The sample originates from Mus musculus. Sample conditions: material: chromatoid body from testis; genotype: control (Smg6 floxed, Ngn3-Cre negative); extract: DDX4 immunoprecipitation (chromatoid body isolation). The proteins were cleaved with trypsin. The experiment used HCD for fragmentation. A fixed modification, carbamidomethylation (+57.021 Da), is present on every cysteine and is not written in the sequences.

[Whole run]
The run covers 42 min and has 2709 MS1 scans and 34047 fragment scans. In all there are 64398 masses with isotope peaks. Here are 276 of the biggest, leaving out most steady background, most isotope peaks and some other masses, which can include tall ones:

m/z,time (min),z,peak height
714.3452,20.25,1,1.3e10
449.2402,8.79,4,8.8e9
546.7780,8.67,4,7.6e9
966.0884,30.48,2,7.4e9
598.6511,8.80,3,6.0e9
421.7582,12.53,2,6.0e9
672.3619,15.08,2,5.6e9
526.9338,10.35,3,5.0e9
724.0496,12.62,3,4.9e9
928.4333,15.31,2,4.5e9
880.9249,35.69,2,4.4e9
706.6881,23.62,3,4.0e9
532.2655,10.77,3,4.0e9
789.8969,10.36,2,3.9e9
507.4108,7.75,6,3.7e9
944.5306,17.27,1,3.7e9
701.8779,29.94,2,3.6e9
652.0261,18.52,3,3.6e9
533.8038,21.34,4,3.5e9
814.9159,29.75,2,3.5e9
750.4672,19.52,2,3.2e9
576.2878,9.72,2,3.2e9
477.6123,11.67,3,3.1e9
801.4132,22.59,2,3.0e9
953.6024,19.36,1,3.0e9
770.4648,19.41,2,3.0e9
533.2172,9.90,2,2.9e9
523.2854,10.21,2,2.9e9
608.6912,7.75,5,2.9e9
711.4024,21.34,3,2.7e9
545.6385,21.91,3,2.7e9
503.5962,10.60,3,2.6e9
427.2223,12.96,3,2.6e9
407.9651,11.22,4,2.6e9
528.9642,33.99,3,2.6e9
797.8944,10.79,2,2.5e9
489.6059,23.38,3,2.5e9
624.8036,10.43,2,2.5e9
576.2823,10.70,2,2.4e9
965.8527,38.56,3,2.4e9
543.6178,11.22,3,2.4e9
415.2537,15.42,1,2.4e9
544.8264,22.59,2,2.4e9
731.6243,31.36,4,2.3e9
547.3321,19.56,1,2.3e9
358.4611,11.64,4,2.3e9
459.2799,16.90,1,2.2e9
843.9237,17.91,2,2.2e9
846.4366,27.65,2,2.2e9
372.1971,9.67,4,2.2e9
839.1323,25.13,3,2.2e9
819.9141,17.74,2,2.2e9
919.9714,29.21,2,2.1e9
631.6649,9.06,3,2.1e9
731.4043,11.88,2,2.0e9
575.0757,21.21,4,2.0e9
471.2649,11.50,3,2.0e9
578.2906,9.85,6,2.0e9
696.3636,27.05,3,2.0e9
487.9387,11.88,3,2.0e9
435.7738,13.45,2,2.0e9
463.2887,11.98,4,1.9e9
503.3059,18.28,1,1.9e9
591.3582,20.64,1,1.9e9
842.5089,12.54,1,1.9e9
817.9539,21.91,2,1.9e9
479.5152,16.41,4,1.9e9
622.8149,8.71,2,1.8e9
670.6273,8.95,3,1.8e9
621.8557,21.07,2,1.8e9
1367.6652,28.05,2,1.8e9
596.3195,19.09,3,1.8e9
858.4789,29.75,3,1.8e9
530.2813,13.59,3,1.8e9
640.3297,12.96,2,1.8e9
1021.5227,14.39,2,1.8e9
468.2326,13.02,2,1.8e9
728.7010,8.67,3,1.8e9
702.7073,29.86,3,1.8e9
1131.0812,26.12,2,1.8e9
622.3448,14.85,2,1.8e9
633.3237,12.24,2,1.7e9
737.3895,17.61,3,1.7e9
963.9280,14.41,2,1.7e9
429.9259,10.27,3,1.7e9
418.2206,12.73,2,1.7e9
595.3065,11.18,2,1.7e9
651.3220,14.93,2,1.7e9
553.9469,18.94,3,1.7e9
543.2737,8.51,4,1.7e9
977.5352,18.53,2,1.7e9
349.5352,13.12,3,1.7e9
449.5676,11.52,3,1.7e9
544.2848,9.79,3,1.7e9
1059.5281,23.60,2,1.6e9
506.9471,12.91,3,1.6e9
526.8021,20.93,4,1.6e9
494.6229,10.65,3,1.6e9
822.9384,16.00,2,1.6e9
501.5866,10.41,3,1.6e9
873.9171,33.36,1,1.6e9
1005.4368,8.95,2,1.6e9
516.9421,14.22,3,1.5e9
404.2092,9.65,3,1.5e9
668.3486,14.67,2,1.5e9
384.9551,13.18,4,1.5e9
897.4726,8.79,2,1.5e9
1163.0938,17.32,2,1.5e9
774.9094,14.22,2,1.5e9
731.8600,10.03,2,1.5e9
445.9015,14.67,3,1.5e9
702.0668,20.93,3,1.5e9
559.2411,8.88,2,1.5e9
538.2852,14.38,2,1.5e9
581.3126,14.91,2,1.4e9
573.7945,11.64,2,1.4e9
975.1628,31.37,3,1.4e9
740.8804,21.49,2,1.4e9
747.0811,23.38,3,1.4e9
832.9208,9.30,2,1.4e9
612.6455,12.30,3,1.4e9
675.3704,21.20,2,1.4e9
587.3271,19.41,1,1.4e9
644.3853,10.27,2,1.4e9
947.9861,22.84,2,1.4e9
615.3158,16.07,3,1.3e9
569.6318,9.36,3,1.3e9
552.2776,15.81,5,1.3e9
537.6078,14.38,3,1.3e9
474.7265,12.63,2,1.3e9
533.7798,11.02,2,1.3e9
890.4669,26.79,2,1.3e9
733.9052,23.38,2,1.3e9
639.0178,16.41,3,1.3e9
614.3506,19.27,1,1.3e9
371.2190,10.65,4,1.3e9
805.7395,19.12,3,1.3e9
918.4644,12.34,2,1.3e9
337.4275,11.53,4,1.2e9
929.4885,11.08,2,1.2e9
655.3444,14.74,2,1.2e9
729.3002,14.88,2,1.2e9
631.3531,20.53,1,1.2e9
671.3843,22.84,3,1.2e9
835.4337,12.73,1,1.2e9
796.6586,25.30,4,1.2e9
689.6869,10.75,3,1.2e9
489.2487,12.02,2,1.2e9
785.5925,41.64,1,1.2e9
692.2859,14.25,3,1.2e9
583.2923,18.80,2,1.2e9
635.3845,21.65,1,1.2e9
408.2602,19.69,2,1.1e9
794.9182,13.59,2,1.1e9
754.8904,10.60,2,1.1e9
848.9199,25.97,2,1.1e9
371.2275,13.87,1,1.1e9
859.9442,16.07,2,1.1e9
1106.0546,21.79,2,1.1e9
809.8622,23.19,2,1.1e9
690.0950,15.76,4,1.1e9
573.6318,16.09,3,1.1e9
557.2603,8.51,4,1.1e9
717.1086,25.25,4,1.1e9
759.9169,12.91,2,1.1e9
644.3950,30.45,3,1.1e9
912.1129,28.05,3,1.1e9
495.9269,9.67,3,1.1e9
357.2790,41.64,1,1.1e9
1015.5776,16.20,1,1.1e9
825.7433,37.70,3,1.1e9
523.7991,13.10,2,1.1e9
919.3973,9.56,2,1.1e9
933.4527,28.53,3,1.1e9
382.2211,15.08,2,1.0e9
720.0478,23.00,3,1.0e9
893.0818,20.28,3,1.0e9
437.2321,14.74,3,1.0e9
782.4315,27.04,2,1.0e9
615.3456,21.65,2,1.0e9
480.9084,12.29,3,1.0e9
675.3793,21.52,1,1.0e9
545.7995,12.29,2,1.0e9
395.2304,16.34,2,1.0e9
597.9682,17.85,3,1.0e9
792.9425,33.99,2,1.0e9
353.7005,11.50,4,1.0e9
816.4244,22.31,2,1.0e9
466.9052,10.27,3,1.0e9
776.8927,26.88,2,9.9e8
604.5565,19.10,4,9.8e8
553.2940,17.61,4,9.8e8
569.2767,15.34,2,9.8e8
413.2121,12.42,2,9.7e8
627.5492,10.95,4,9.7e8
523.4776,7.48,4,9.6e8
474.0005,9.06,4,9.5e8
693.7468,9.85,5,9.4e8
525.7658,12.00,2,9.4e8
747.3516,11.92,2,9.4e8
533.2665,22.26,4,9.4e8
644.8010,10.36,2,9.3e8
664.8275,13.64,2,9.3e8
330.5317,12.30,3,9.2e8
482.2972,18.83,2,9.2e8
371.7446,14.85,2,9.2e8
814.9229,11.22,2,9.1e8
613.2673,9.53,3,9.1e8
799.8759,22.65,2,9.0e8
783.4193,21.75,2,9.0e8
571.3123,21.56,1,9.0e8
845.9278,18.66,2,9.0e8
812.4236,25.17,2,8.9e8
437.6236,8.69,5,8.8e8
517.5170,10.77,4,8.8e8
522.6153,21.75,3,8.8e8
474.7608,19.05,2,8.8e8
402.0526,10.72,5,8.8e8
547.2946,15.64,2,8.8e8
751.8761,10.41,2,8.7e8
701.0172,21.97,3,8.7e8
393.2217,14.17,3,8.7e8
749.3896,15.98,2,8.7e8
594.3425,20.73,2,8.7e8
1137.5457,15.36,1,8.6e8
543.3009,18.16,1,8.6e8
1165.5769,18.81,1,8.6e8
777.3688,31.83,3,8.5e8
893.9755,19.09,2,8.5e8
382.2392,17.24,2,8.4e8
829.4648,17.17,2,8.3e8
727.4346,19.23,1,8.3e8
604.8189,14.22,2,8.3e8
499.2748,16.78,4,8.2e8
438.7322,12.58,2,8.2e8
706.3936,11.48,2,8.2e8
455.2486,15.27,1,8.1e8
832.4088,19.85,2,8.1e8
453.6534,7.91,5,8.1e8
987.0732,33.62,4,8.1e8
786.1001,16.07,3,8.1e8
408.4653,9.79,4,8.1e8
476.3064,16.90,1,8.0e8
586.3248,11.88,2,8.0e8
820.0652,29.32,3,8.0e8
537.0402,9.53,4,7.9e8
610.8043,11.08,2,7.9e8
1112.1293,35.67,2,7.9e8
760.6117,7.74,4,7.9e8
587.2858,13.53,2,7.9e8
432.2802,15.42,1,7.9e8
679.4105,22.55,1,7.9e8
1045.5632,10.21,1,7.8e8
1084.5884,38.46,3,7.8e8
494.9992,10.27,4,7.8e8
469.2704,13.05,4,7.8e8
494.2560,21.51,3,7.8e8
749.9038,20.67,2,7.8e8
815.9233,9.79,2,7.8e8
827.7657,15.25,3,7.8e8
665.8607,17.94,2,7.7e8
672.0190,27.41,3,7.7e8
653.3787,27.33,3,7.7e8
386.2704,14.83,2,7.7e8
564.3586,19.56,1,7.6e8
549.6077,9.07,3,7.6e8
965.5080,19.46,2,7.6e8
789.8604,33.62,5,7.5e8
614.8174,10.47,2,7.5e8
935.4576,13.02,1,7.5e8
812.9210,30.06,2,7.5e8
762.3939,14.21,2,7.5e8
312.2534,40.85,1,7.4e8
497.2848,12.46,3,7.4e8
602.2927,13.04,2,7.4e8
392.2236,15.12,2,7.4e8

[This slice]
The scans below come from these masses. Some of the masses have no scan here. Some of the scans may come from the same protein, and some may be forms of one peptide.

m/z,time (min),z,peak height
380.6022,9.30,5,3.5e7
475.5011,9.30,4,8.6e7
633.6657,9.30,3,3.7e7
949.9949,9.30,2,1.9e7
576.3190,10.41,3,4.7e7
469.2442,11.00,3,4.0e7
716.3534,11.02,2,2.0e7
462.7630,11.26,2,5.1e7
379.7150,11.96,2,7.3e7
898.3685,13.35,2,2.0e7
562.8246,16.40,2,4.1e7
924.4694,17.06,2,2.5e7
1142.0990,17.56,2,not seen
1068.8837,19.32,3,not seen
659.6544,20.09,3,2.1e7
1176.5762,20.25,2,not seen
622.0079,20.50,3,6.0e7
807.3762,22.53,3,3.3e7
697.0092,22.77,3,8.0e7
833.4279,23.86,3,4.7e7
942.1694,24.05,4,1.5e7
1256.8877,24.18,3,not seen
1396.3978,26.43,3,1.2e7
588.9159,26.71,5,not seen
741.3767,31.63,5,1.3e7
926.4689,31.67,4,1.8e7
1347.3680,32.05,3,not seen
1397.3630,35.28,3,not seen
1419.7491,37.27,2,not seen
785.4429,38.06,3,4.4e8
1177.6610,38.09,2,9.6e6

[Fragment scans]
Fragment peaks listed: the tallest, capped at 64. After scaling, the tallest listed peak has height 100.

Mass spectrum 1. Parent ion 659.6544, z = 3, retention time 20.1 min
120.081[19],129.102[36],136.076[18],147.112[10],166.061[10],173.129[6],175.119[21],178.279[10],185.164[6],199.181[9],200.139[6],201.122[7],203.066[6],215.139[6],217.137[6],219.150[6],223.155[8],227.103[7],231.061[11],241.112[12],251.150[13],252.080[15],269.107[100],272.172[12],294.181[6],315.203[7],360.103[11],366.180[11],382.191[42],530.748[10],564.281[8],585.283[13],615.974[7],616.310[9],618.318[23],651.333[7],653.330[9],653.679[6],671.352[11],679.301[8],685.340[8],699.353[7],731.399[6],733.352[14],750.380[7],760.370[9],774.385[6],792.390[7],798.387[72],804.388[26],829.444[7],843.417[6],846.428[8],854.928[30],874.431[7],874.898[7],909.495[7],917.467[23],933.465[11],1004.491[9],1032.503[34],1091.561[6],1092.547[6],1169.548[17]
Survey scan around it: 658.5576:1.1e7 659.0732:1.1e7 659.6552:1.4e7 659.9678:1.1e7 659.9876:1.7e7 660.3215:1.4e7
ID: MHLPESLHDLADNETVR (confidence 0.99)
Protein: Synaptogyrin-4 (Syngr4, Q9Z1L2)
Ions assigned:
* 175.119 = y1
* 618.318 = y5
* 733.352 = y6
* 804.388 = y7
* 917.467 = y8
* 1032.503 = y9
* 1169.548 = y10
* 585.283 = y10²⁺
* 685.340 = y12²⁺
* 798.387 = y14²⁺
* 854.928 = y15²⁺
* 615.974 = y16³⁺
* 269.107 = b2
* 382.191 = b3
* 530.748 = b9²⁺
* 241.112 = a2
* 173.129 = int. SL-CO
* 201.122 = int. SL
* 223.155 = int. HL-CO
* 227.103 = int. PE
* 251.150 = int. HL
* 366.180 = int. LHD
* 564.281 = int. PESLH
* 679.301 = int. PESLHD
* 616.310 = y16³⁺ M+1

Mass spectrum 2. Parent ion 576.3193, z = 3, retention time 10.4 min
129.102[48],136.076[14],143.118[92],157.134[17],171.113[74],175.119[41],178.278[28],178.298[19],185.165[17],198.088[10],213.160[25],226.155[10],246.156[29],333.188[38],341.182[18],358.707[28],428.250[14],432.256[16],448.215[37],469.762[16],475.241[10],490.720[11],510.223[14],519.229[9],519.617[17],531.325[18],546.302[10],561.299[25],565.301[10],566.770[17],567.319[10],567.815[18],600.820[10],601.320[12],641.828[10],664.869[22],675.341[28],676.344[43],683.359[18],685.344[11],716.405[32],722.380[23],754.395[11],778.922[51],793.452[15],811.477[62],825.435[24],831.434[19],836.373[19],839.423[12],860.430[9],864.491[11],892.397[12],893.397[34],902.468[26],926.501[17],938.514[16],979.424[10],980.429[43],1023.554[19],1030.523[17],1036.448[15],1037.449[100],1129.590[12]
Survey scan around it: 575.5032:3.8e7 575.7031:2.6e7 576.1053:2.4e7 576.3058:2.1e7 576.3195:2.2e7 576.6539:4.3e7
ID: AVLDKAVQADGQVKER (confidence 0.99)
Protein: Programmed cell death 6-interacting protein (Pdcd6ip, Q9WU78)
Ions assigned:
* 175.119 = y1
* 432.256 = y3
* 531.325 = y4
* 716.405 = y6
* 358.707 = y6²⁺
* 831.434 = y7
* 902.468 = y8
* 1030.523 = y9
* 1129.590 = y10
* 565.301 = y10²⁺
* 600.820 = y11²⁺
* 664.869 = y12²⁺
* 722.380 = y13²⁺
* 778.922 = y14²⁺
* 519.617 = y14³⁺
* 171.113 = b2
* 143.118 = a2
* 428.250 = int. LDKA
* 601.320 = y11²⁺ M+1
Another precursor seems to contribute: VLIAAHGNSLR [z=2] - b2 213.160, y5 546.302, y6 683.359, y7 754.395, y8 825.435, y9 938.514

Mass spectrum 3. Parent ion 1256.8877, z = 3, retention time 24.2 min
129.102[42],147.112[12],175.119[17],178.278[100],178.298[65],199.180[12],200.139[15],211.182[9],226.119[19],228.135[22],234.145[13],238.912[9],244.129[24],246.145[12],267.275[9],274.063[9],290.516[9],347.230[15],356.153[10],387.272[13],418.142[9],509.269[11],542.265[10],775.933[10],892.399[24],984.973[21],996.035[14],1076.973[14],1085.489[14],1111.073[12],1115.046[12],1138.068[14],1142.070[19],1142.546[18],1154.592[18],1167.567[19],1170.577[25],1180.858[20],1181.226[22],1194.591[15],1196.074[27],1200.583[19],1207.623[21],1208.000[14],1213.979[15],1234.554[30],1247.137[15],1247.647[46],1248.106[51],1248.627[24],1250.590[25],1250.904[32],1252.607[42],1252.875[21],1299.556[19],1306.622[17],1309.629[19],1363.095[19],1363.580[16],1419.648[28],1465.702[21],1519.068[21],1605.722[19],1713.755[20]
ID: NLNSENEQLQ(deam)EHCAMAIYQCAEDEETRDLVR via the M+2 peak (confidence 0.50); else NLNSEN(deam)EQLQEHCAMAIYQCAEDEETRDLVR via the M+2 peak (confidence 0.10); else NLN(deam)SENEQLQEHCAMAIYQCAEDEETRDLVR via the M+2 peak (confidence 0.10); else NLNSENEQLQEHCAMAIYQ(deam)CAEDEETRDLVR via the M+2 peak (confidence 0.10); else something else (confidence 0.20)
Protein: Outer dynein arm-docking complex subunit 2 (Odad2, B2RY50), if the peptide is right
Ions assigned (best match):
* 175.119 = y1
* 387.272 = y3
* 509.269 = y8²⁺
* 892.399 = y14²⁺
* 1085.489 = y18²⁺
* 1363.095 = y22²⁺
* 1419.648 = y23²⁺
* 228.135 = b2
* 1076.973 = y18-NH3²⁺
* 200.139 = a2

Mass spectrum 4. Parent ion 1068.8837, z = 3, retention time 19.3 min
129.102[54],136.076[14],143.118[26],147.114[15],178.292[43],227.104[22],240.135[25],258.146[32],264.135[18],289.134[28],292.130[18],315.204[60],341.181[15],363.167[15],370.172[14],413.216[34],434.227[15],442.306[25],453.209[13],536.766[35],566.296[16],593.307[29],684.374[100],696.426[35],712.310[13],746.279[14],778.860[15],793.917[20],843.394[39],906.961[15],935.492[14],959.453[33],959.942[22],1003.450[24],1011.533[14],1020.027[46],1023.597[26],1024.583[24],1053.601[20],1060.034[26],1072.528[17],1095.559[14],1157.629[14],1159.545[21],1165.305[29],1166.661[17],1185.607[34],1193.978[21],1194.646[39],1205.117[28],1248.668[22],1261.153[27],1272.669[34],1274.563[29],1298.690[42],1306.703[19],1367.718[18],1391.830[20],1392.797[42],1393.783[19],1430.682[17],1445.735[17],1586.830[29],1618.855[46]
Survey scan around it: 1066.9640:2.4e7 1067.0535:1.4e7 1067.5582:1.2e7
ID: YQSHRDTIALLCKPEPELNAAIPSANPAK (confidence 0.90)
Protein: Programmed cell death 6-interacting protein (Pdcd6ip, Q9WU78)
Ions assigned:
* 147.114 = y1
* 315.204 = y3
* 684.374 = y7
* 1166.661 = y12
* 1618.855 = y16
* 292.130 = b2
* 1072.528 = b9
* 536.766 = b9²⁺
* 1185.607 = b10
* 593.307 = b10²⁺
* 1298.690 = b11
* 1586.830 = b13
* 793.917 = b13²⁺
* 906.961 = b15²⁺
* 1261.153 = b22²⁺
* 1445.735 = b26²⁺
* 129.102 = y1-H2O
* 264.135 = a2
* 370.172 = int. PSAN
* 136.076 = imm. Y

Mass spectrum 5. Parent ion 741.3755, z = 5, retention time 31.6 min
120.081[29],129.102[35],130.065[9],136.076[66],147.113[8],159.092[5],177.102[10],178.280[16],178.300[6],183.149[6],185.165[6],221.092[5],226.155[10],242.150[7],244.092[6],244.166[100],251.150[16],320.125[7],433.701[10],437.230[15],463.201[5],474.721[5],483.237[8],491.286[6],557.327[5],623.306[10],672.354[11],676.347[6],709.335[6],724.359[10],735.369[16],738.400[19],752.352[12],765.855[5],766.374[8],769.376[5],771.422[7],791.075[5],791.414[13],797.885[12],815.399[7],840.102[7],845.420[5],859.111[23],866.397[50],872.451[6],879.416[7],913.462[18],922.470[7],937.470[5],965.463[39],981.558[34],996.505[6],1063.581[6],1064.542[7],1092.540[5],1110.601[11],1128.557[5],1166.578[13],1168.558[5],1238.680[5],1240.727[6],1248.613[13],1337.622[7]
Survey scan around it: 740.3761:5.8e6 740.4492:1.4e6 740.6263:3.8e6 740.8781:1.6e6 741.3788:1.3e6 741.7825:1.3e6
ID: IHWWENVYGFDMSCIKDVAIKEPLVDVVDPK (confidence 0.99)
Protein: Protein arginine N-methyltransferase 1 (Prmt1, Q9JIF0)
Ions assigned:
* 147.113 = y1
* 244.166 = y2
* 557.327 = y5
* 672.354 = y6
* 771.422 = y7
* 981.558 = y9
* 491.286 = y9²⁺
* 1110.601 = y10
* 1238.680 = y11
* 791.075 = y21³⁺
* 840.102 = y22³⁺
* 859.111 = y23³⁺
* 913.462 = y24³⁺
* 251.150 = b2
* 437.230 = b3
* 623.306 = b4
* 752.352 = b5
* 866.397 = b6
* 433.701 = b6²⁺
* 965.463 = b7
* 483.237 = b7²⁺
* 129.102 = y1-H2O
* 226.155 = y2-H2O
* 474.721 = b7-NH3²⁺
* 724.359 = a5
* 937.470 = a7
* 221.092 = int. YG
* 244.092 = int. EN
* 320.125 = int. GFD
* 120.081 = imm. F
* 136.076 = imm. Y
* 159.092 = imm. W
* 791.414 = y21³⁺ M+1

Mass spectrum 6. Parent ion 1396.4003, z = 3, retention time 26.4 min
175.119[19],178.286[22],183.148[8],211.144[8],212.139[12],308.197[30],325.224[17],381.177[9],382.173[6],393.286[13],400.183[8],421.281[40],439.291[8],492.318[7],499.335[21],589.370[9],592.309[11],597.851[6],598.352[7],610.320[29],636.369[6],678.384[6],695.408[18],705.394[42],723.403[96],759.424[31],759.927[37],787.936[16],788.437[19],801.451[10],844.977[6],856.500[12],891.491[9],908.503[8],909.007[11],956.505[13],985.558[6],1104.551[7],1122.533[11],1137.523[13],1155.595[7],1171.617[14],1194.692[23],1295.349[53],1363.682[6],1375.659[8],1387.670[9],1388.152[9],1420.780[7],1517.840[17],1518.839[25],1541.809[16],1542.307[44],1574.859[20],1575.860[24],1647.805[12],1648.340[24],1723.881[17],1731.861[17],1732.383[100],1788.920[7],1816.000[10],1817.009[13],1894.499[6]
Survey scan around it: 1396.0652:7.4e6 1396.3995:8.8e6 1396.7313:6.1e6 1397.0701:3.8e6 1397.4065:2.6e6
ID: VLTPTQVM(ox)N(deam)RPSSISWDGLDPGKLYTLVLTDPDAPSRK via the M+2 peak (confidence 0.25); else VLTPTQVM(ox)NRPSSISWDGLDPGKLYTLVLTDPDAPSRK via the M+3 peak (confidence 0.25); else something else (confidence 0.50)
Deamidation and a 13C precursor both add about 1 Da.
Protein: Phosphatidylethanolamine-binding protein 1 (Pebp1, P70296), if the peptide is right
Ions assigned (best match):
* 1575.860 = y14
* 788.437 = y14²⁺
* 844.977 = y15²⁺
* 1817.009 = y16
* 909.007 = y16²⁺
* 1723.881 = y31²⁺
* 1541.809 = b14

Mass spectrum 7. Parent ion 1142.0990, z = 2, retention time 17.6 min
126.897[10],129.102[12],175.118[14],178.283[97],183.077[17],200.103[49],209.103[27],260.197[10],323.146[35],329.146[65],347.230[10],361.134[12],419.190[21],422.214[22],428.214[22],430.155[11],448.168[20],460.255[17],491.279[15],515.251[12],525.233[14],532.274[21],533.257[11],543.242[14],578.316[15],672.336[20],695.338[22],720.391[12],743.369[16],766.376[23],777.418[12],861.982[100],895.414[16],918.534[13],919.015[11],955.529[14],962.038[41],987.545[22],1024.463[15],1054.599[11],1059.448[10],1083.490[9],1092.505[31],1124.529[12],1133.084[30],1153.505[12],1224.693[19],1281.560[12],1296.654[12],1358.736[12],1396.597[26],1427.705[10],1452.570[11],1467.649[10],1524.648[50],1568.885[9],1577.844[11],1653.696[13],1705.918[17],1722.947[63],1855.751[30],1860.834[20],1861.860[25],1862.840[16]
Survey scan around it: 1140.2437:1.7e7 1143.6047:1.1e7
ID: SSADSLPGPISRQPLGAASGSSLK (confidence 0.99)
Protein: Nuclear receptor coactivator 5 (Ncoa5, Q91W39)
Ions assigned:
* 260.197 = y2
* 347.230 = y3
* 491.279 = y5
* 578.316 = y6
* 720.391 = y8
* 777.418 = y9
* 987.545 = y11
* 1358.736 = y14
* 1568.885 = y16
* 1722.947 = y18
* 861.982 = y18²⁺
* 918.534 = y19²⁺
* 962.038 = y20²⁺
* 361.134 = b4
* 448.168 = b5
* 1296.654 = b13
* 129.102 = y1-H2O
* 430.155 = b5-H2O
* 543.242 = b6-H2O
* 1133.084 = precursor-H2O²⁺
Another precursor seems to contribute: AQEVSDEGADQEEEAYLRED [z=2] - b2 200.103, b3 329.146, y3 419.190, b4 428.214, y4 532.274, y5 695.338, y6 766.376, y7 895.414, y8 1024.463, y9 1153.505, y10 1281.560, y13 1524.648, y14 1653.696, y16 1855.751

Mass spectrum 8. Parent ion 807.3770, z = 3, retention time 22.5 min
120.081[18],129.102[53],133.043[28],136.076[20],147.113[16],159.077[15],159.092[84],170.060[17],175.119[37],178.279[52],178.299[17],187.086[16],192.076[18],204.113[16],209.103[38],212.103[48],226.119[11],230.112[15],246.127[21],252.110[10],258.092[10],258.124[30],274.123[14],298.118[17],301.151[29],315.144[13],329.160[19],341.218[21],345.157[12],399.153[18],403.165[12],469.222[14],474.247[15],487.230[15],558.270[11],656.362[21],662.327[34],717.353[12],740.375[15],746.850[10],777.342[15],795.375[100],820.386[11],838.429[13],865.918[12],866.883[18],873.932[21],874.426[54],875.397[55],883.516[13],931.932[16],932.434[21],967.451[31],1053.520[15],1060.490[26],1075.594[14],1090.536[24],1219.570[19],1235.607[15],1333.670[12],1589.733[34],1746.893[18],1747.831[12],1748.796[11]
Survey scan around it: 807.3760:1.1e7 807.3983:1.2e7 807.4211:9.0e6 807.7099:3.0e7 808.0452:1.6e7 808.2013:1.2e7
ID: ASAAWALCPCIENAKDAGEMVR (confidence 0.99)
Protein: Outer dynein arm-docking complex subunit 2 (Odad2, B2RY50)
Ions assigned:
* 175.119 = y1
* 662.327 = y6
* 777.342 = y7
* 1090.536 = y10
* 1219.570 = y11
* 746.850 = y13²⁺
* 1589.733 = y14
* 795.375 = y14²⁺
* 875.397 = y15²⁺
* 931.932 = y16²⁺
* 967.451 = y17²⁺
* 1060.490 = y18²⁺
* 159.077 = b2
* 230.112 = b3
* 301.151 = b4
* 487.230 = b5
* 558.270 = b6
* 866.883 = y15-NH3²⁺
* 212.103 = b3-H2O
* 469.222 = b5-H2O
* 246.127 = int. LC-CO
* 258.092 = int. CP
* 258.124 = int. AW
* 274.123 = int. LC
* 329.160 = int. AAW
* 345.157 = int. ALC
* 403.165 = int. CIE
* 133.043 = imm. C(cam)
* 159.092 = imm. W
* 932.434 = y16²⁺ M+1

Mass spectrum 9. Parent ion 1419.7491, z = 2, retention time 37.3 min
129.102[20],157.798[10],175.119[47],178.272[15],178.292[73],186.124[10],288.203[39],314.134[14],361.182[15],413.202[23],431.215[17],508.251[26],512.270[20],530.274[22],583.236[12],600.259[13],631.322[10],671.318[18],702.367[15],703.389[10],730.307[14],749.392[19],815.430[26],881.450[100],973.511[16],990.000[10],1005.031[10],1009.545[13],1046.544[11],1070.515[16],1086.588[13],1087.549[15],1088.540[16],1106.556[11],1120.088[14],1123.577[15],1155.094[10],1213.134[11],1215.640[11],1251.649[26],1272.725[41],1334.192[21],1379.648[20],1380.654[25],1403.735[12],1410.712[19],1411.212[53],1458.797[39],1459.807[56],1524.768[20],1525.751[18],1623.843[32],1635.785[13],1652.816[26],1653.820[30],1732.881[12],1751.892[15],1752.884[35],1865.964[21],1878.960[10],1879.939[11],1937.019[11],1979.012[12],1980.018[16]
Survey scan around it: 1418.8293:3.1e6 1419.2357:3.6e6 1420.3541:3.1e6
ID: GTGKWTAISALEYGMPVTLIGEAVFAR (confidence 0.90)
Protein: 6-phosphogluconate dehydrogenase, decarboxylating (Pgd, Q9DCD0)
Ions assigned:
* 175.119 = y1
* 749.392 = y7
* 1272.725 = y12
* 1623.843 = y15
* 1752.884 = y16
* 1865.964 = y17
* 1937.019 = y18
* 1155.094 = y22²⁺
* 530.274 = b5
* 631.322 = b6
* 702.367 = b7
* 815.430 = b8
* 973.511 = b10
* 1086.588 = b11
* 1215.640 = b12
* 512.270 = b5-H2O
* 1411.212 = precursor-NH3²⁺

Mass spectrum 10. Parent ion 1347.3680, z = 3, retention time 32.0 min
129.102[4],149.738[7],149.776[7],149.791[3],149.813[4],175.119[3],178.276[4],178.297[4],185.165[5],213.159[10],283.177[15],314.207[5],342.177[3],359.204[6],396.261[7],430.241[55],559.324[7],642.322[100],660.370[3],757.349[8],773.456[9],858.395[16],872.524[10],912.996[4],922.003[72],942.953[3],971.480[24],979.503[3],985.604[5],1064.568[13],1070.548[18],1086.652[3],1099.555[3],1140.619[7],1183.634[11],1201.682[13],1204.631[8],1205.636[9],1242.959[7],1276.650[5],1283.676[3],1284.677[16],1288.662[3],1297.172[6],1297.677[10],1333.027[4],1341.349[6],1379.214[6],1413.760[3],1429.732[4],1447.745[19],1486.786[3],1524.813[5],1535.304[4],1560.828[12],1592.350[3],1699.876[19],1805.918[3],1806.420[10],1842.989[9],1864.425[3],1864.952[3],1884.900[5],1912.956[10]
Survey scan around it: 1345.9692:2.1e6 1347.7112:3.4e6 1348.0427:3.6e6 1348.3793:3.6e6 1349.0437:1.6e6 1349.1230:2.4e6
ID: VLTPTQVMNRPSSISWDGLDPGKLYTLVLTDPDAPSR (confidence 0.99)
Protein: Phosphatidylethanolamine-binding protein 1 (Pebp1, P70296)
Ions assigned:
* 175.119 = y1
* 359.204 = y3
* 430.241 = y4
* 642.322 = y6
* 757.349 = y7
* 858.395 = y8
* 971.480 = y9
* 1070.548 = y10
* 1183.634 = y11
* 1284.677 = y12
* 1447.745 = y13
* 1560.828 = y14
* 1842.989 = y17
* 922.003 = y17²⁺
* 1064.568 = y20²⁺
* 1242.959 = y34³⁺
* 1276.650 = y35³⁺
* 213.159 = b2
* 314.207 = b3
* 1140.619 = b10
* 1524.813 = b14
* 1912.956 = b17
* 1099.555 = b20²⁺
* 1297.172 = b24²⁺
* 1535.304 = b28²⁺
* 1699.876 = b31²⁺
* 1805.918 = b33²⁺
* 342.177 = y3-NH3
* 1429.732 = y13-H2O
* 912.996 = y17-H2O²⁺
* 1806.420 = y33-H2O²⁺
* 1288.662 = b24-NH3²⁺
* 185.165 = a2
* 1341.349 = precursor-H2O³⁺
* 283.177 = int. PGK
* 396.261 = int. PGKL
* 559.324 = int. PGKLY
* 660.370 = int. PGKLYT
* 1297.677 = b24²⁺ M+1

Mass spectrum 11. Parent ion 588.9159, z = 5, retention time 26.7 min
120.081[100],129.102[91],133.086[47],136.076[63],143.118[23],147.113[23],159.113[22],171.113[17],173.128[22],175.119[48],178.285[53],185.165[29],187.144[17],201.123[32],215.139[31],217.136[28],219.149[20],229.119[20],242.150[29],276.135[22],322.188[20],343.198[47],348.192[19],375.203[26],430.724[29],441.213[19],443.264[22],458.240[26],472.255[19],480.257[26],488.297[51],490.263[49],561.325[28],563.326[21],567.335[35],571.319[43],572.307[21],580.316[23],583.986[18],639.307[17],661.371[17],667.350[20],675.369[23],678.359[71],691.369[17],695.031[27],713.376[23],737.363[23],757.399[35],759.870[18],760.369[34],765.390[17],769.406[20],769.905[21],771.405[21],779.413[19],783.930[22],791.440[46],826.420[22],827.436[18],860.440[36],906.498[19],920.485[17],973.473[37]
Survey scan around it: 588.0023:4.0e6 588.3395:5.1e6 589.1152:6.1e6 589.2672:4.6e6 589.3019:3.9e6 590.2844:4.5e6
ID: TQHLQELFSKVPFNQALVFSNLHSR (confidence 0.90)
Protein: Probable ATP-dependent RNA helicase DDX20 (Ddx20, Q9JJY4)
Ions assigned:
* 175.119 = y1
* 713.376 = y6
* 860.440 = y7
* 430.724 = y7²⁺
* 480.257 = b4
* 737.363 = b6
* 769.406 = b13-H2O²⁺
* 769.905 = b13-NH3²⁺
* 348.192 = int. LFS
* 458.240 = int. VPFN
* 120.081 = imm. F

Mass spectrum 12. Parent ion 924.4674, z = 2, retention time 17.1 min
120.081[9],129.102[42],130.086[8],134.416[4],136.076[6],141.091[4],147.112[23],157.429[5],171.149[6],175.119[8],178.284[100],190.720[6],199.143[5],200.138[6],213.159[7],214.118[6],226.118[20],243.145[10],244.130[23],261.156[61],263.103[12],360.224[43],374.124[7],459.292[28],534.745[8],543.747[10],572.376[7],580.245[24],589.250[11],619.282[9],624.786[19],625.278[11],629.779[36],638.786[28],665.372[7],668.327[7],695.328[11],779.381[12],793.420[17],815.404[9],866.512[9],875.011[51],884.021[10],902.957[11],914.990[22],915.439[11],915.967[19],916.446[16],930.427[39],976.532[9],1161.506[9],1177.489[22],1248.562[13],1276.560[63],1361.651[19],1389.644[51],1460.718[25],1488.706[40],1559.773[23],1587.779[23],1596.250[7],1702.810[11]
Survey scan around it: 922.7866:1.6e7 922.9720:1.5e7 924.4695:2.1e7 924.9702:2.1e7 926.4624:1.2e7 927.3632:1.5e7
ID: FDAERPVDCSVIVVNK (confidence 0.99)
Protein: Nuclear receptor coactivator 5 (Ncoa5, Q91W39)
Ions assigned:
* 147.112 = y1
* 261.156 = y2
* 360.224 = y3
* 459.292 = y4
* 572.376 = y5
* 793.420 = y14²⁺
* 263.103 = b2
* 619.282 = b5
* 815.404 = b7
* 930.427 = b8
* 1177.489 = b10
* 589.250 = b10²⁺
* 1276.560 = b11
* 638.786 = b11²⁺
* 1389.644 = b12
* 695.328 = b12²⁺
* 1488.706 = b13
* 1587.779 = b14
* 129.102 = y1-H2O
* 130.086 = y1-NH3
* 243.145 = y2-H2O
* 244.130 = y2-NH3
* 580.245 = b10-H2O²⁺
* 629.779 = b11-H2O²⁺
* 1248.562 = a11
* 1361.651 = a12
* 1460.718 = a13
* 171.149 = int. VV-CO
* 199.143 = int. VV
* 213.159 = int. VI
* 214.118 = int. VN
* 120.081 = imm. F

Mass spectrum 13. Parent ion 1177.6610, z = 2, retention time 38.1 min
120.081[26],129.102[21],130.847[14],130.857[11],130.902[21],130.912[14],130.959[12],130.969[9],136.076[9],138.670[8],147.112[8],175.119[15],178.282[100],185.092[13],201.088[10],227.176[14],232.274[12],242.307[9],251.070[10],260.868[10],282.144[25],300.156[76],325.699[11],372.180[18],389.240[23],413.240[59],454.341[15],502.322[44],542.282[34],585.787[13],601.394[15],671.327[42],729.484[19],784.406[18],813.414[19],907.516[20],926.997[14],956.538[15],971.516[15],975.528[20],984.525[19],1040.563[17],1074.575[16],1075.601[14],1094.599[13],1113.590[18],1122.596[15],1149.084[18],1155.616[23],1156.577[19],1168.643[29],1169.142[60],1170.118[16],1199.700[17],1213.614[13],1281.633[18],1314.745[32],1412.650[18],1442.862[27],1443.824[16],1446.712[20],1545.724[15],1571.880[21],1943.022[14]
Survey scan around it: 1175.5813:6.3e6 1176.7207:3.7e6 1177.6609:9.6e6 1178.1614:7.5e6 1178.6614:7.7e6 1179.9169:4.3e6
ID: (ac)-ASVLEELQKDLEEVKVLLEK (confidence 0.99)
Protein: Calcyclin-binding protein (Cacybp, Q9CXW3)
Ions assigned:
* 147.112 = y1
* 389.240 = y3
* 502.322 = y4
* 601.394 = y5
* 729.484 = y6
* 1314.745 = y11
* 1442.862 = y12
* 201.088 = b2
* 300.156 = b3
* 413.240 = b4
* 542.282 = b5
* 671.327 = b6
* 784.406 = b7
* 1040.563 = b9
* 813.414 = b14²⁺
* 926.997 = b16²⁺
* 129.102 = y1-H2O
* 282.144 = b3-H2O
* 1168.643 = precursor-H2O²⁺
* 1169.142 = precursor-NH3²⁺
* 227.176 = int. LL
* 454.341 = int. KVLL

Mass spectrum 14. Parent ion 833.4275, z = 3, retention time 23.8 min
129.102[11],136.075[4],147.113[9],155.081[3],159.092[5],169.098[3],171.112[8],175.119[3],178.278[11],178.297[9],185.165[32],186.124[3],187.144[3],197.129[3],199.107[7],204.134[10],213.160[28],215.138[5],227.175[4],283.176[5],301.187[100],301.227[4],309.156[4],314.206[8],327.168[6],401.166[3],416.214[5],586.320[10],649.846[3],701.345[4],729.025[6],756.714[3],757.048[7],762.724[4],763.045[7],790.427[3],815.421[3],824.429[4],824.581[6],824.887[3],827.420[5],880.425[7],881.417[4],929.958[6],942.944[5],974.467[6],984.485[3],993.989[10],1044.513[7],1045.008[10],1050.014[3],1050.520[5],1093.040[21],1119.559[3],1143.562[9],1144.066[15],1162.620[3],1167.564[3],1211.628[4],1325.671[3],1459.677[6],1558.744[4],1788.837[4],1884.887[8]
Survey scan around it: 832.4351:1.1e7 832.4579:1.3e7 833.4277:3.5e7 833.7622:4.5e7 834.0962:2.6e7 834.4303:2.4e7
Against scan 10, the neutral mass is about 1541.82 Da lighter. Recurring here: scan 10's b2 and b3. Moved by the same mass, divided by the ion's charge: scan 10's y34³⁺ to 729.025 (y20³⁺ here).
ID: VLTPTQVMNRPSSISWDGLDPGK (confidence 0.99)
Protein: Phosphatidylethanolamine-binding protein 1 (Pebp1, P70296)
Ions assigned:
* 147.113 = y1
* 204.134 = y2
* 301.187 = y3
* 416.214 = y4
* 586.320 = y6
* 701.345 = y7
* 880.425 = y16²⁺
* 929.958 = y17²⁺
* 993.989 = y18²⁺
* 1044.513 = y19²⁺
* 1093.040 = y20²⁺
* 729.025 = y20³⁺
* 1143.562 = y21²⁺
* 213.160 = b2
* 314.206 = b3
* 129.102 = y1-H2O
* 186.124 = y2-H2O
* 283.176 = y3-H2O
* 185.165 = a2
* 827.420 = precursor-H2O³⁺
* 155.081 = int. PG
* 171.112 = int. GL
* 187.144 = int. LT-CO
* 197.129 = int. LT-H2O
* 199.107 = int. TP
* 215.138 = int. LT
* 309.156 = int. PTQ-H2O
* 327.168 = int. PTQ
* 401.166 = int. DGLD
* 159.092 = imm. W
* 1045.008 = y19²⁺ M+1
* 1144.066 = y21²⁺ M+1

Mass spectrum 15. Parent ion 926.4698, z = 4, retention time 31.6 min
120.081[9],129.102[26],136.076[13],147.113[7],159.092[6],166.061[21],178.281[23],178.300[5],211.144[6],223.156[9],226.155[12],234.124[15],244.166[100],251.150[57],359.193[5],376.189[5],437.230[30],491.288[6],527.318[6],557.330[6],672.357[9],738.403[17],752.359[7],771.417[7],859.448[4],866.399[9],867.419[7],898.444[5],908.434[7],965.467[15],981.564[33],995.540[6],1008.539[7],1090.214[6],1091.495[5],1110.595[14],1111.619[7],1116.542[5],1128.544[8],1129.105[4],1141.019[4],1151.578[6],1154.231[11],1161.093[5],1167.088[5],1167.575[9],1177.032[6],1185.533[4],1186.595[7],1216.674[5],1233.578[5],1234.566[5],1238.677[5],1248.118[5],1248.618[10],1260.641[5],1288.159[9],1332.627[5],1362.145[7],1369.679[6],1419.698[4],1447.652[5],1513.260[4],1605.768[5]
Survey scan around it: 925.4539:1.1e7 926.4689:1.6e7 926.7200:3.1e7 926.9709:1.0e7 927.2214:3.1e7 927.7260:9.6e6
Same neutral mass as scan 5, at another charge and at about the same time. Shared peaks include scan 5's y2, y5, y6, y7, y9, y9²⁺, y10 and y11.
ID: IHWWENVYGFDMSCIKDVAIKEPLVDVVDPK (confidence 0.90)
Protein: Protein arginine N-methyltransferase 1 (Prmt1, Q9JIF0)
Ions assigned:
* 147.113 = y1
* 244.166 = y2
* 359.193 = y3
* 557.330 = y5
* 672.357 = y6
* 771.417 = y7
* 981.564 = y9
* 491.288 = y9²⁺
* 1110.595 = y10
* 1238.677 = y11
* 1288.159 = y23²⁺
* 1369.679 = y24²⁺
* 1151.578 = y29³⁺
* 251.150 = b2
* 437.230 = b3
* 752.359 = b5
* 866.399 = b6
* 965.467 = b7
* 1128.544 = b8
* 1185.533 = b9
* 1332.627 = b10
* 1447.652 = b11
* 1091.495 = b17²⁺
* 1141.019 = b18²⁺
* 129.102 = y1-H2O
* 226.155 = y2-H2O
* 223.156 = a2
* 211.144 = int. PL
* 120.081 = imm. F
* 136.076 = imm. Y
* 159.092 = imm. W

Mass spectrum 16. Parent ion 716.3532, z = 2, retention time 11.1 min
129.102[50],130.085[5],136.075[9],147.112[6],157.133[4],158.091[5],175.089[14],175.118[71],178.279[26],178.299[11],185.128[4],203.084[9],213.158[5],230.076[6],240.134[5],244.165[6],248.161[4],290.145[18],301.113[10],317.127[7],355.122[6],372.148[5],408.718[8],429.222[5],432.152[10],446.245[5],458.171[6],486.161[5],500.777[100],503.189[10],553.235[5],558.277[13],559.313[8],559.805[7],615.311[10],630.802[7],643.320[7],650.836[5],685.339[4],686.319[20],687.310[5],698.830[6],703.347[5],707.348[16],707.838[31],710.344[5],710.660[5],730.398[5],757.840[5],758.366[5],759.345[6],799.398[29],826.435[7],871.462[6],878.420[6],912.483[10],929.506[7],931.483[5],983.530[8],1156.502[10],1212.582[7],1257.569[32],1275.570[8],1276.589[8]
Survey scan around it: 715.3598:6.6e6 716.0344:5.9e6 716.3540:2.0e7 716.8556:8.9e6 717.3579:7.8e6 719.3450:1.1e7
ID: MANDAILQERDR (confidence 0.99)
Protein: Nuclear receptor coactivator 5 (Ncoa5, Q91W39)
Ions assigned:
* 175.118 = y1
* 290.145 = y2
* 446.245 = y3
* 703.347 = y5
* 408.718 = y6²⁺
* 929.506 = y7
* 500.777 = y8²⁺
* 615.311 = y10²⁺
* 650.836 = y11²⁺
* 203.084 = b2
* 317.127 = b3
* 432.152 = b4
* 503.189 = b5
* 158.091 = y1-NH3
* 429.222 = y3-NH3
* 685.339 = y5-H2O
* 686.319 = y5-NH3
* 799.398 = y6-NH3
* 912.483 = y7-NH3
* 983.530 = y8-NH3
* 1212.582 = y10-NH3
* 486.161 = b5-NH3
* 175.089 = a2
* 707.348 = precursor-H2O²⁺
* 707.838 = precursor-NH3²⁺
* 157.133 = int. AI-CO
* 185.128 = int. AI
* 230.076 = int. ND
* 301.113 = int. AND
* 372.148 = int. ANDA

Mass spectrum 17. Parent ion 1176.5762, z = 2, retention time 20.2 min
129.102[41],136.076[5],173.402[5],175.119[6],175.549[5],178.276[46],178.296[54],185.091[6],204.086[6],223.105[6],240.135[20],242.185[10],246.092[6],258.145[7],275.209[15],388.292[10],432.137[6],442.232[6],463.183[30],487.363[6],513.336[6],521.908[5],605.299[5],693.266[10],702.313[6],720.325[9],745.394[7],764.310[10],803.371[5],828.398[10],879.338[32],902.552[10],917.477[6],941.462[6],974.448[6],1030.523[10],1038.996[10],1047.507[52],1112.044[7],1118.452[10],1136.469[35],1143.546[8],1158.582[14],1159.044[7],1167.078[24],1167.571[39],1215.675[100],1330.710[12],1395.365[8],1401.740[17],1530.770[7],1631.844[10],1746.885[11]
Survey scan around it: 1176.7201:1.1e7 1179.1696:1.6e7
ID: EKPSYDTEADPSEGLMNVLKK via the M+1 peak (confidence 0.99)
Protein: Calcyclin-binding protein (Cacybp, Q9CXW3)
Ions assigned:
* 275.209 = y2
* 388.292 = y3
* 487.363 = y4
* 902.552 = y8
* 1215.675 = y11
* 1330.710 = y12
* 1401.740 = y13
* 1530.770 = y14
* 1631.844 = y15
* 1746.885 = y16
* 1047.507 = y19²⁺
* 258.145 = b2
* 442.232 = b4
* 605.299 = b5
* 720.325 = b6
* 1136.469 = b10
* 129.102 = y1-H2O
* 1038.996 = y19-NH3²⁺
* 240.135 = b2-H2O
* 702.313 = b6-H2O
* 803.371 = b7-H2O
* 1118.452 = b10-H2O
* 1167.078 = precursor-H2O²⁺
* 1167.571 = precursor-NH3²⁺
* 185.091 = int. PS
* 242.185 = int. LK
* 246.092 = int. MN
* 463.183 = int. PSYD
* 136.076 = imm. Y

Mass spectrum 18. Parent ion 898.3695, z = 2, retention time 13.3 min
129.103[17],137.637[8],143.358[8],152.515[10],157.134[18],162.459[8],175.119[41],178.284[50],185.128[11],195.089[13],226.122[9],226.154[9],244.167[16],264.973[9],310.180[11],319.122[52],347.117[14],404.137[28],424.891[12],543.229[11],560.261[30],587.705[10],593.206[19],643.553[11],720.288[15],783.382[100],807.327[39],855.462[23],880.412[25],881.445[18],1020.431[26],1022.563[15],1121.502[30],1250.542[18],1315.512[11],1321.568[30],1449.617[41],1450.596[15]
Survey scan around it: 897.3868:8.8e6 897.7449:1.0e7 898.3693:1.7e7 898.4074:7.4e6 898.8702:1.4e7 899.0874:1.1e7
ID: CWGAAETNVSCPQCR (confidence 0.99)
Protein: Zinc finger protein RFP (Trim27, Q62158)
Ions assigned:
* 175.119 = y1
* 560.261 = y4
* 720.288 = y5
* 807.327 = y6
* 1020.431 = y8
* 1121.502 = y9
* 1250.542 = y10
* 1321.568 = y11
* 1449.617 = y13
* 347.117 = b2
* 404.137 = b3
* 543.229 = y4-NH3
* 1315.512 = b12-H2O
* 319.122 = a2

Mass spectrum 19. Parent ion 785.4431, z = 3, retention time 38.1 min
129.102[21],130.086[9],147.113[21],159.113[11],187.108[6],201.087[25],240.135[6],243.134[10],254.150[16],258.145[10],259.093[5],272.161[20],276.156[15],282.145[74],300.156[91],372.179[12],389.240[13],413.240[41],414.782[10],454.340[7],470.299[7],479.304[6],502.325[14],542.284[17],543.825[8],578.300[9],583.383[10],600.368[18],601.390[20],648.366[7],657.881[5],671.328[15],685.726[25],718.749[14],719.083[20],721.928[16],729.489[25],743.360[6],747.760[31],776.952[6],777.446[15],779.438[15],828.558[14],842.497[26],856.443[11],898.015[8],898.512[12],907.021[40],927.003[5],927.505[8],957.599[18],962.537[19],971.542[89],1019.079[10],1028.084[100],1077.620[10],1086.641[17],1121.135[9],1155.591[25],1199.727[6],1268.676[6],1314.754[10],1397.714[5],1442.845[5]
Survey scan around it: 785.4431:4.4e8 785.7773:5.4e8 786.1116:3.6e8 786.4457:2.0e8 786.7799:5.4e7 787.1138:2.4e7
Same neutral mass as scan 13, at another charge and at about the same time. The peaks in common include scan 13's b16²⁺, y1, y3, y4, y5, y6, y11 and y12.
ID: (ac)-ASVLEELQKDLEEVKVLLEK (confidence 0.99)
Protein: Calcyclin-binding protein (Cacybp, Q9CXW3)
Ions assigned:
* 147.113 = y1
* 276.156 = y2
* 389.240 = y3
* 502.325 = y4
* 601.390 = y5
* 729.489 = y6
* 828.558 = y7
* 414.782 = y7²⁺
* 957.599 = y8
* 479.304 = y8²⁺
* 1086.641 = y9
* 543.825 = y9²⁺
* 1199.727 = y10
* 600.368 = y10²⁺
* 1314.754 = y11
* 657.881 = y11²⁺
* 1442.845 = y12
* 721.928 = y12²⁺
* 842.497 = y14²⁺
* 907.021 = y15²⁺
* 971.542 = y16²⁺
* 1028.084 = y17²⁺
* 685.726 = y17³⁺
* 1077.620 = y18²⁺
* 718.749 = y18³⁺
* 1121.135 = y19²⁺
* 747.760 = y19³⁺
* 201.087 = b2
* 300.156 = b3
* 413.240 = b4
* 542.284 = b5
* 671.328 = b6
* 1155.591 = b10
* 578.300 = b10²⁺
* 1268.676 = b11
* 1397.714 = b12
* 927.003 = b16²⁺
* 129.102 = y1-H2O
* 130.086 = y1-NH3
* 258.145 = y2-H2O
* 583.383 = y5-H2O
* 470.299 = y8-H2O²⁺
* 776.952 = y13-H2O²⁺
* 777.446 = y13-NH3²⁺
* 898.015 = y15-H2O²⁺
* 898.512 = y15-NH3²⁺
* 962.537 = y16-H2O²⁺
* 1019.079 = y17-H2O²⁺
* 282.145 = b3-H2O
* 272.161 = a3
* 779.438 = precursor-H2O³⁺
* 159.113 = int. SV-CO
* 187.108 = int. SV
* 243.134 = int. LE
* 259.093 = int. EE
* 372.179 = int. LEE
* 454.340 = int. KVLL
* 719.083 = y18³⁺ M+1
* 927.505 = b16²⁺ M+1

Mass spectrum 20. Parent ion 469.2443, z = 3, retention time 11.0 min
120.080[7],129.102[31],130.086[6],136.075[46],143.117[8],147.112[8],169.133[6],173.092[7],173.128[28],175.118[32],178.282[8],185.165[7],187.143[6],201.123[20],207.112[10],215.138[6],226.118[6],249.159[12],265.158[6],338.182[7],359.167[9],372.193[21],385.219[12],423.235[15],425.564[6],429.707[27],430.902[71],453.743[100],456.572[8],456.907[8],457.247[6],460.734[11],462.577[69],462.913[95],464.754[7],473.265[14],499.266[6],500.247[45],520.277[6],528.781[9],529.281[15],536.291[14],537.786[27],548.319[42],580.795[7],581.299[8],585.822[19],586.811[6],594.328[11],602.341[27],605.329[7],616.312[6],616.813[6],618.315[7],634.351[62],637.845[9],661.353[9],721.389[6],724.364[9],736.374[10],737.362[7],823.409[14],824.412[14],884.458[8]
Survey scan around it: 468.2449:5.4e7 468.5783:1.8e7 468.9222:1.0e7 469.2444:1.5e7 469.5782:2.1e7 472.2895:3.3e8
ID: DIRDSRDPLYR (confidence 0.99)
Protein: Nuclear receptor coactivator 5 (Ncoa5, Q91W39)
Ions assigned:
* 175.118 = y1
* 338.182 = y2
* 548.319 = y4
* 453.743 = y7²⁺
* 430.902 = y10³⁺
* 385.219 = b3
* 500.247 = b4
* 372.193 = b6²⁺
* 429.707 = b7²⁺
* 616.312 = b10²⁺
* 580.795 = y9-NH3²⁺
* 201.123 = a2
* 359.167 = int. RDS
* 136.075 = imm. Y
* 581.299 = y9-NH3²⁺ M+1
* 616.813 = b10²⁺ M+1

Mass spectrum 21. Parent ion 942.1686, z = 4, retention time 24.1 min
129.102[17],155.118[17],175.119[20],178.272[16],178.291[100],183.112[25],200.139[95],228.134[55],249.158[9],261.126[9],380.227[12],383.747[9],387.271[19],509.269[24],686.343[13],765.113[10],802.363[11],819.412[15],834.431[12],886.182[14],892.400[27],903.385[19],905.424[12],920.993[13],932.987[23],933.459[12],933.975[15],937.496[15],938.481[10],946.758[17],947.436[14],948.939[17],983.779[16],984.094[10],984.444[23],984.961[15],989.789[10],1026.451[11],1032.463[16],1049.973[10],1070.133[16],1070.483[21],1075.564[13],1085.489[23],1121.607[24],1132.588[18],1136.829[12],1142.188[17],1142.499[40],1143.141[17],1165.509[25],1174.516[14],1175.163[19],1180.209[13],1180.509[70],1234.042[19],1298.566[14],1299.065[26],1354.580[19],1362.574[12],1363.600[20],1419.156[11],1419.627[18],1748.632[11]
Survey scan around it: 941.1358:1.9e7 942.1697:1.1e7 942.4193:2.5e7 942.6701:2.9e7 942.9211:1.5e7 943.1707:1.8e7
ID: NLNSENEQLQEHCAMAIYQCAEDEETRDLVR (confidence 0.99)
Protein: Outer dynein arm-docking complex subunit 2 (Odad2, B2RY50)
Ions assigned:
* 175.119 = y1
* 387.271 = y3
* 380.227 = y6²⁺
* 509.269 = y8²⁺
* 892.400 = y14²⁺
* 948.939 = y15²⁺
* 984.444 = y16²⁺
* 1049.973 = y17²⁺
* 1085.489 = y18²⁺
* 1165.509 = y19²⁺
* 1234.042 = y20²⁺
* 1298.566 = y21²⁺
* 1362.574 = y22²⁺
* 1419.156 = y23²⁺
* 1070.133 = y26³⁺
* 228.134 = b2
* 802.363 = y13-NH3²⁺
* 1419.627 = b12-NH3
* 200.139 = a2
* 1299.065 = y21²⁺ M+1

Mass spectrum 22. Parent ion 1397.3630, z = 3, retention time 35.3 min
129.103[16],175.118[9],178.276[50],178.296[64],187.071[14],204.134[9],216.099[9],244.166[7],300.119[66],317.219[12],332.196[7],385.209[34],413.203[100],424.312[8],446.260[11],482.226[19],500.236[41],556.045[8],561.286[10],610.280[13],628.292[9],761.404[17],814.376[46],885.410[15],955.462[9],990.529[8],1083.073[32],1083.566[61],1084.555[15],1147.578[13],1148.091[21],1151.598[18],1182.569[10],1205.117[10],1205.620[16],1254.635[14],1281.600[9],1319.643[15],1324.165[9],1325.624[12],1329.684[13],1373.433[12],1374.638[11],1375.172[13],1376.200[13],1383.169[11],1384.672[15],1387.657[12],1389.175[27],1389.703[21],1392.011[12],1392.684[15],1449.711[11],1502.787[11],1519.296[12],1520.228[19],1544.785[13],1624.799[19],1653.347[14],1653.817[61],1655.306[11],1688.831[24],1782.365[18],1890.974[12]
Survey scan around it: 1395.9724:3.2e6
ID: (ac)-AADISQWAGPLCLQEVDEPPQHALRVDYAGVTVDELGK (confidence 0.90)
Protein: Phosphatidylethanolamine-binding protein 1 (Pebp1, P70296)
Ions assigned:
* 204.134 = y2
* 317.219 = y3
* 446.260 = y4
* 561.286 = y5
* 761.404 = y7
* 1151.598 = y11
* 1083.073 = y20²⁺
* 1147.578 = y21²⁺
* 1205.117 = y22²⁺
* 1254.635 = y23²⁺
* 1383.169 = y25²⁺
* 1624.799 = y29²⁺
* 1653.347 = y30²⁺
* 1688.831 = y31²⁺
* 300.119 = b3
* 413.203 = b4
* 500.236 = b5
* 628.292 = b6
* 814.376 = b7
* 885.410 = b8
* 1520.228 = b27²⁺
* 129.103 = y1-H2O
* 482.226 = b5-H2O
* 610.280 = b6-H2O
* 385.209 = a4
* 187.071 = int. AD
* 216.099 = int. SQ
* 1083.566 = y20²⁺ M+1
* 1205.620 = y22²⁺ M+1

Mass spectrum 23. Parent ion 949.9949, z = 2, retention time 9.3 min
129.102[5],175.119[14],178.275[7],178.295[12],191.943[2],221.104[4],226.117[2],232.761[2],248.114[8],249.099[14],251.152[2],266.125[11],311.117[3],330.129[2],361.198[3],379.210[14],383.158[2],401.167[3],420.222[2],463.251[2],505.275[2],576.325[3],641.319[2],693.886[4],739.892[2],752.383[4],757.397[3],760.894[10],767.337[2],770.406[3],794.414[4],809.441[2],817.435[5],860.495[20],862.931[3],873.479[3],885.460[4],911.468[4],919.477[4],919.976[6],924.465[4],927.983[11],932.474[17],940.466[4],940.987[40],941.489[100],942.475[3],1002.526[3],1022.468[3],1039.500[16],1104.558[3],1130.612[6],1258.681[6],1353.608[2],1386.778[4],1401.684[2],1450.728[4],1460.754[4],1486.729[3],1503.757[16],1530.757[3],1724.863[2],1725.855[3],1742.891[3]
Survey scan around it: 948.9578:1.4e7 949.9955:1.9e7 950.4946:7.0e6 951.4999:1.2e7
ID: QHIPYREDKNLTGTAR (confidence 0.99)
Protein: Casein kinase I isoform alpha (Csnk1a1, Q8BK63)
Ions assigned:
* 175.119 = y1
* 505.275 = y5
* 860.495 = y8
* 1104.558 = y10
* 760.894 = y13²⁺
* 817.435 = y14²⁺
* 266.125 = b2
* 379.210 = b3
* 924.465 = b7
* 1039.500 = b8
* 641.319 = b10²⁺
* 1724.863 = b15
* 862.931 = b15²⁺
* 1503.757 = y13-NH3
* 752.383 = y13-NH3²⁺
* 248.114 = b2-H2O
* 249.099 = b2-NH3
* 361.198 = b3-H2O
* 1022.468 = b8-NH3
* 940.987 = precursor-H2O²⁺
* 941.489 = precursor-NH3²⁺
* 251.152 = int. HI
* 1725.855 = b15 M+1

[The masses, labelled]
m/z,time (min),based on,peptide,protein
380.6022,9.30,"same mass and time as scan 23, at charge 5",QHIPYREDKNLTGTAR,Csnk1a1
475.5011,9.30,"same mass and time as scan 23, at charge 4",QHIPYREDKNLTGTAR,Csnk1a1
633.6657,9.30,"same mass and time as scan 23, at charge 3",QHIPYREDKNLTGTAR,Csnk1a1
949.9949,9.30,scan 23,QHIPYREDKNLTGTAR,Csnk1a1
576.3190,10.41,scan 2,AVLDKAVQADGQVKER,Pdcd6ip
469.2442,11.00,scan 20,DIRDSRDPLYR,Ncoa5
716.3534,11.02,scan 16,MANDAILQERDR,Ncoa5
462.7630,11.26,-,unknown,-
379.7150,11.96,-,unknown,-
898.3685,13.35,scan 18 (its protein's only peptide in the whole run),CWGAAETNVSCPQCR,Trim27 (rests on one peptide)
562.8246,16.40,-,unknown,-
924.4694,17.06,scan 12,FDAERPVDCSVIVVNK,Ncoa5
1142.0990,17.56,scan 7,SSADSLPGPISRQPLGAASGSSLK,Ncoa5
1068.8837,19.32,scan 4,YQSHRDTIALLCKPEPELNAAIPSANPAK,Pdcd6ip
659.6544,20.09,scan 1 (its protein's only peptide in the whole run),MHLPESLHDLADNETVR,Syngr4 (rests on one peptide)
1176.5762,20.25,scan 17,EKPSYDTEADPSEGLMNVLKK via the M+1 peak,Cacybp
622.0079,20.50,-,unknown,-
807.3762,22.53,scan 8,ASAAWALCPCIENAKDAGEMVR,Odad2
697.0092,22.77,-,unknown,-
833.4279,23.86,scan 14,VLTPTQVMNRPSSISWDGLDPGK,Pebp1
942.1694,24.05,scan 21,NLNSENEQLQEHCAMAIYQCAEDEETRDLVR,Odad2
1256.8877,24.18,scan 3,NLNSENEQLQ(deam)EHCAMAIYQCAEDEETRDLVR via the M+2 peak (only a guess),"Odad2, if the peptide is right"
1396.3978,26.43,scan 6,VLTPTQVM(ox)N(deam)RPSSISWDGLDPGKLYTLVLTDPDAPSRK via the M+2 peak (only a guess),"Pebp1, if the peptide is right"
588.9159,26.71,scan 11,TQHLQELFSKVPFNQALVFSNLHSR,Ddx20
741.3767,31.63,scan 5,IHWWENVYGFDMSCIKDVAIKEPLVDVVDPK,Prmt1
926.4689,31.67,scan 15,IHWWENVYGFDMSCIKDVAIKEPLVDVVDPK,Prmt1
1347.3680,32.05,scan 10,VLTPTQVMNRPSSISWDGLDPGKLYTLVLTDPDAPSR,Pebp1
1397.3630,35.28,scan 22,(ac)-AADISQWAGPLCLQEVDEPPQHALRVDYAGVTVDELGK,Pebp1
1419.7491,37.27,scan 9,GTGKWTAISALEYGMPVTLIGEAVFAR,Pgd
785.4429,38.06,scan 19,(ac)-ASVLEELQKDLEEVKVLLEK,Cacybp
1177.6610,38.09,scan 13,(ac)-ASVLEELQKDLEEVKVLLEK,Cacybp

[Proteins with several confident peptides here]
- Scans 2 and 4: 2 peptides of Programmed cell death 6-interacting protein (Pdcd6ip, Q9WU78). These scans cover residues 497-541 of its 869 residues.
- Scans 7, 12, 16 and 20: 4 peptides of Nuclear receptor coactivator 5 (Ncoa5, Q91W39). These scans cover residues 112-122, 192-207, 316-327 and 377-400 of its 579 residues.
- Scans 8 and 21: 2 peptides of Outer dynein arm-docking complex subunit 2 (Odad2, B2RY50). These scans cover residues 674-704 and 849-870 of its 1037 residues. Scan 3 may belong here too.
- Scans 10, 14 and 22: 3 peptides of Phosphatidylethanolamine-binding protein 1 (Pebp1, P70296). These scans cover residues 2-76 of its 187 residues. Scan 6 may belong here too.
- Scans 13, 17 and 19: 2 peptides of Calcyclin-binding protein (Cacybp, Q9CXW3). These scans cover residues 2-21 and 178-198 of its 229 residues.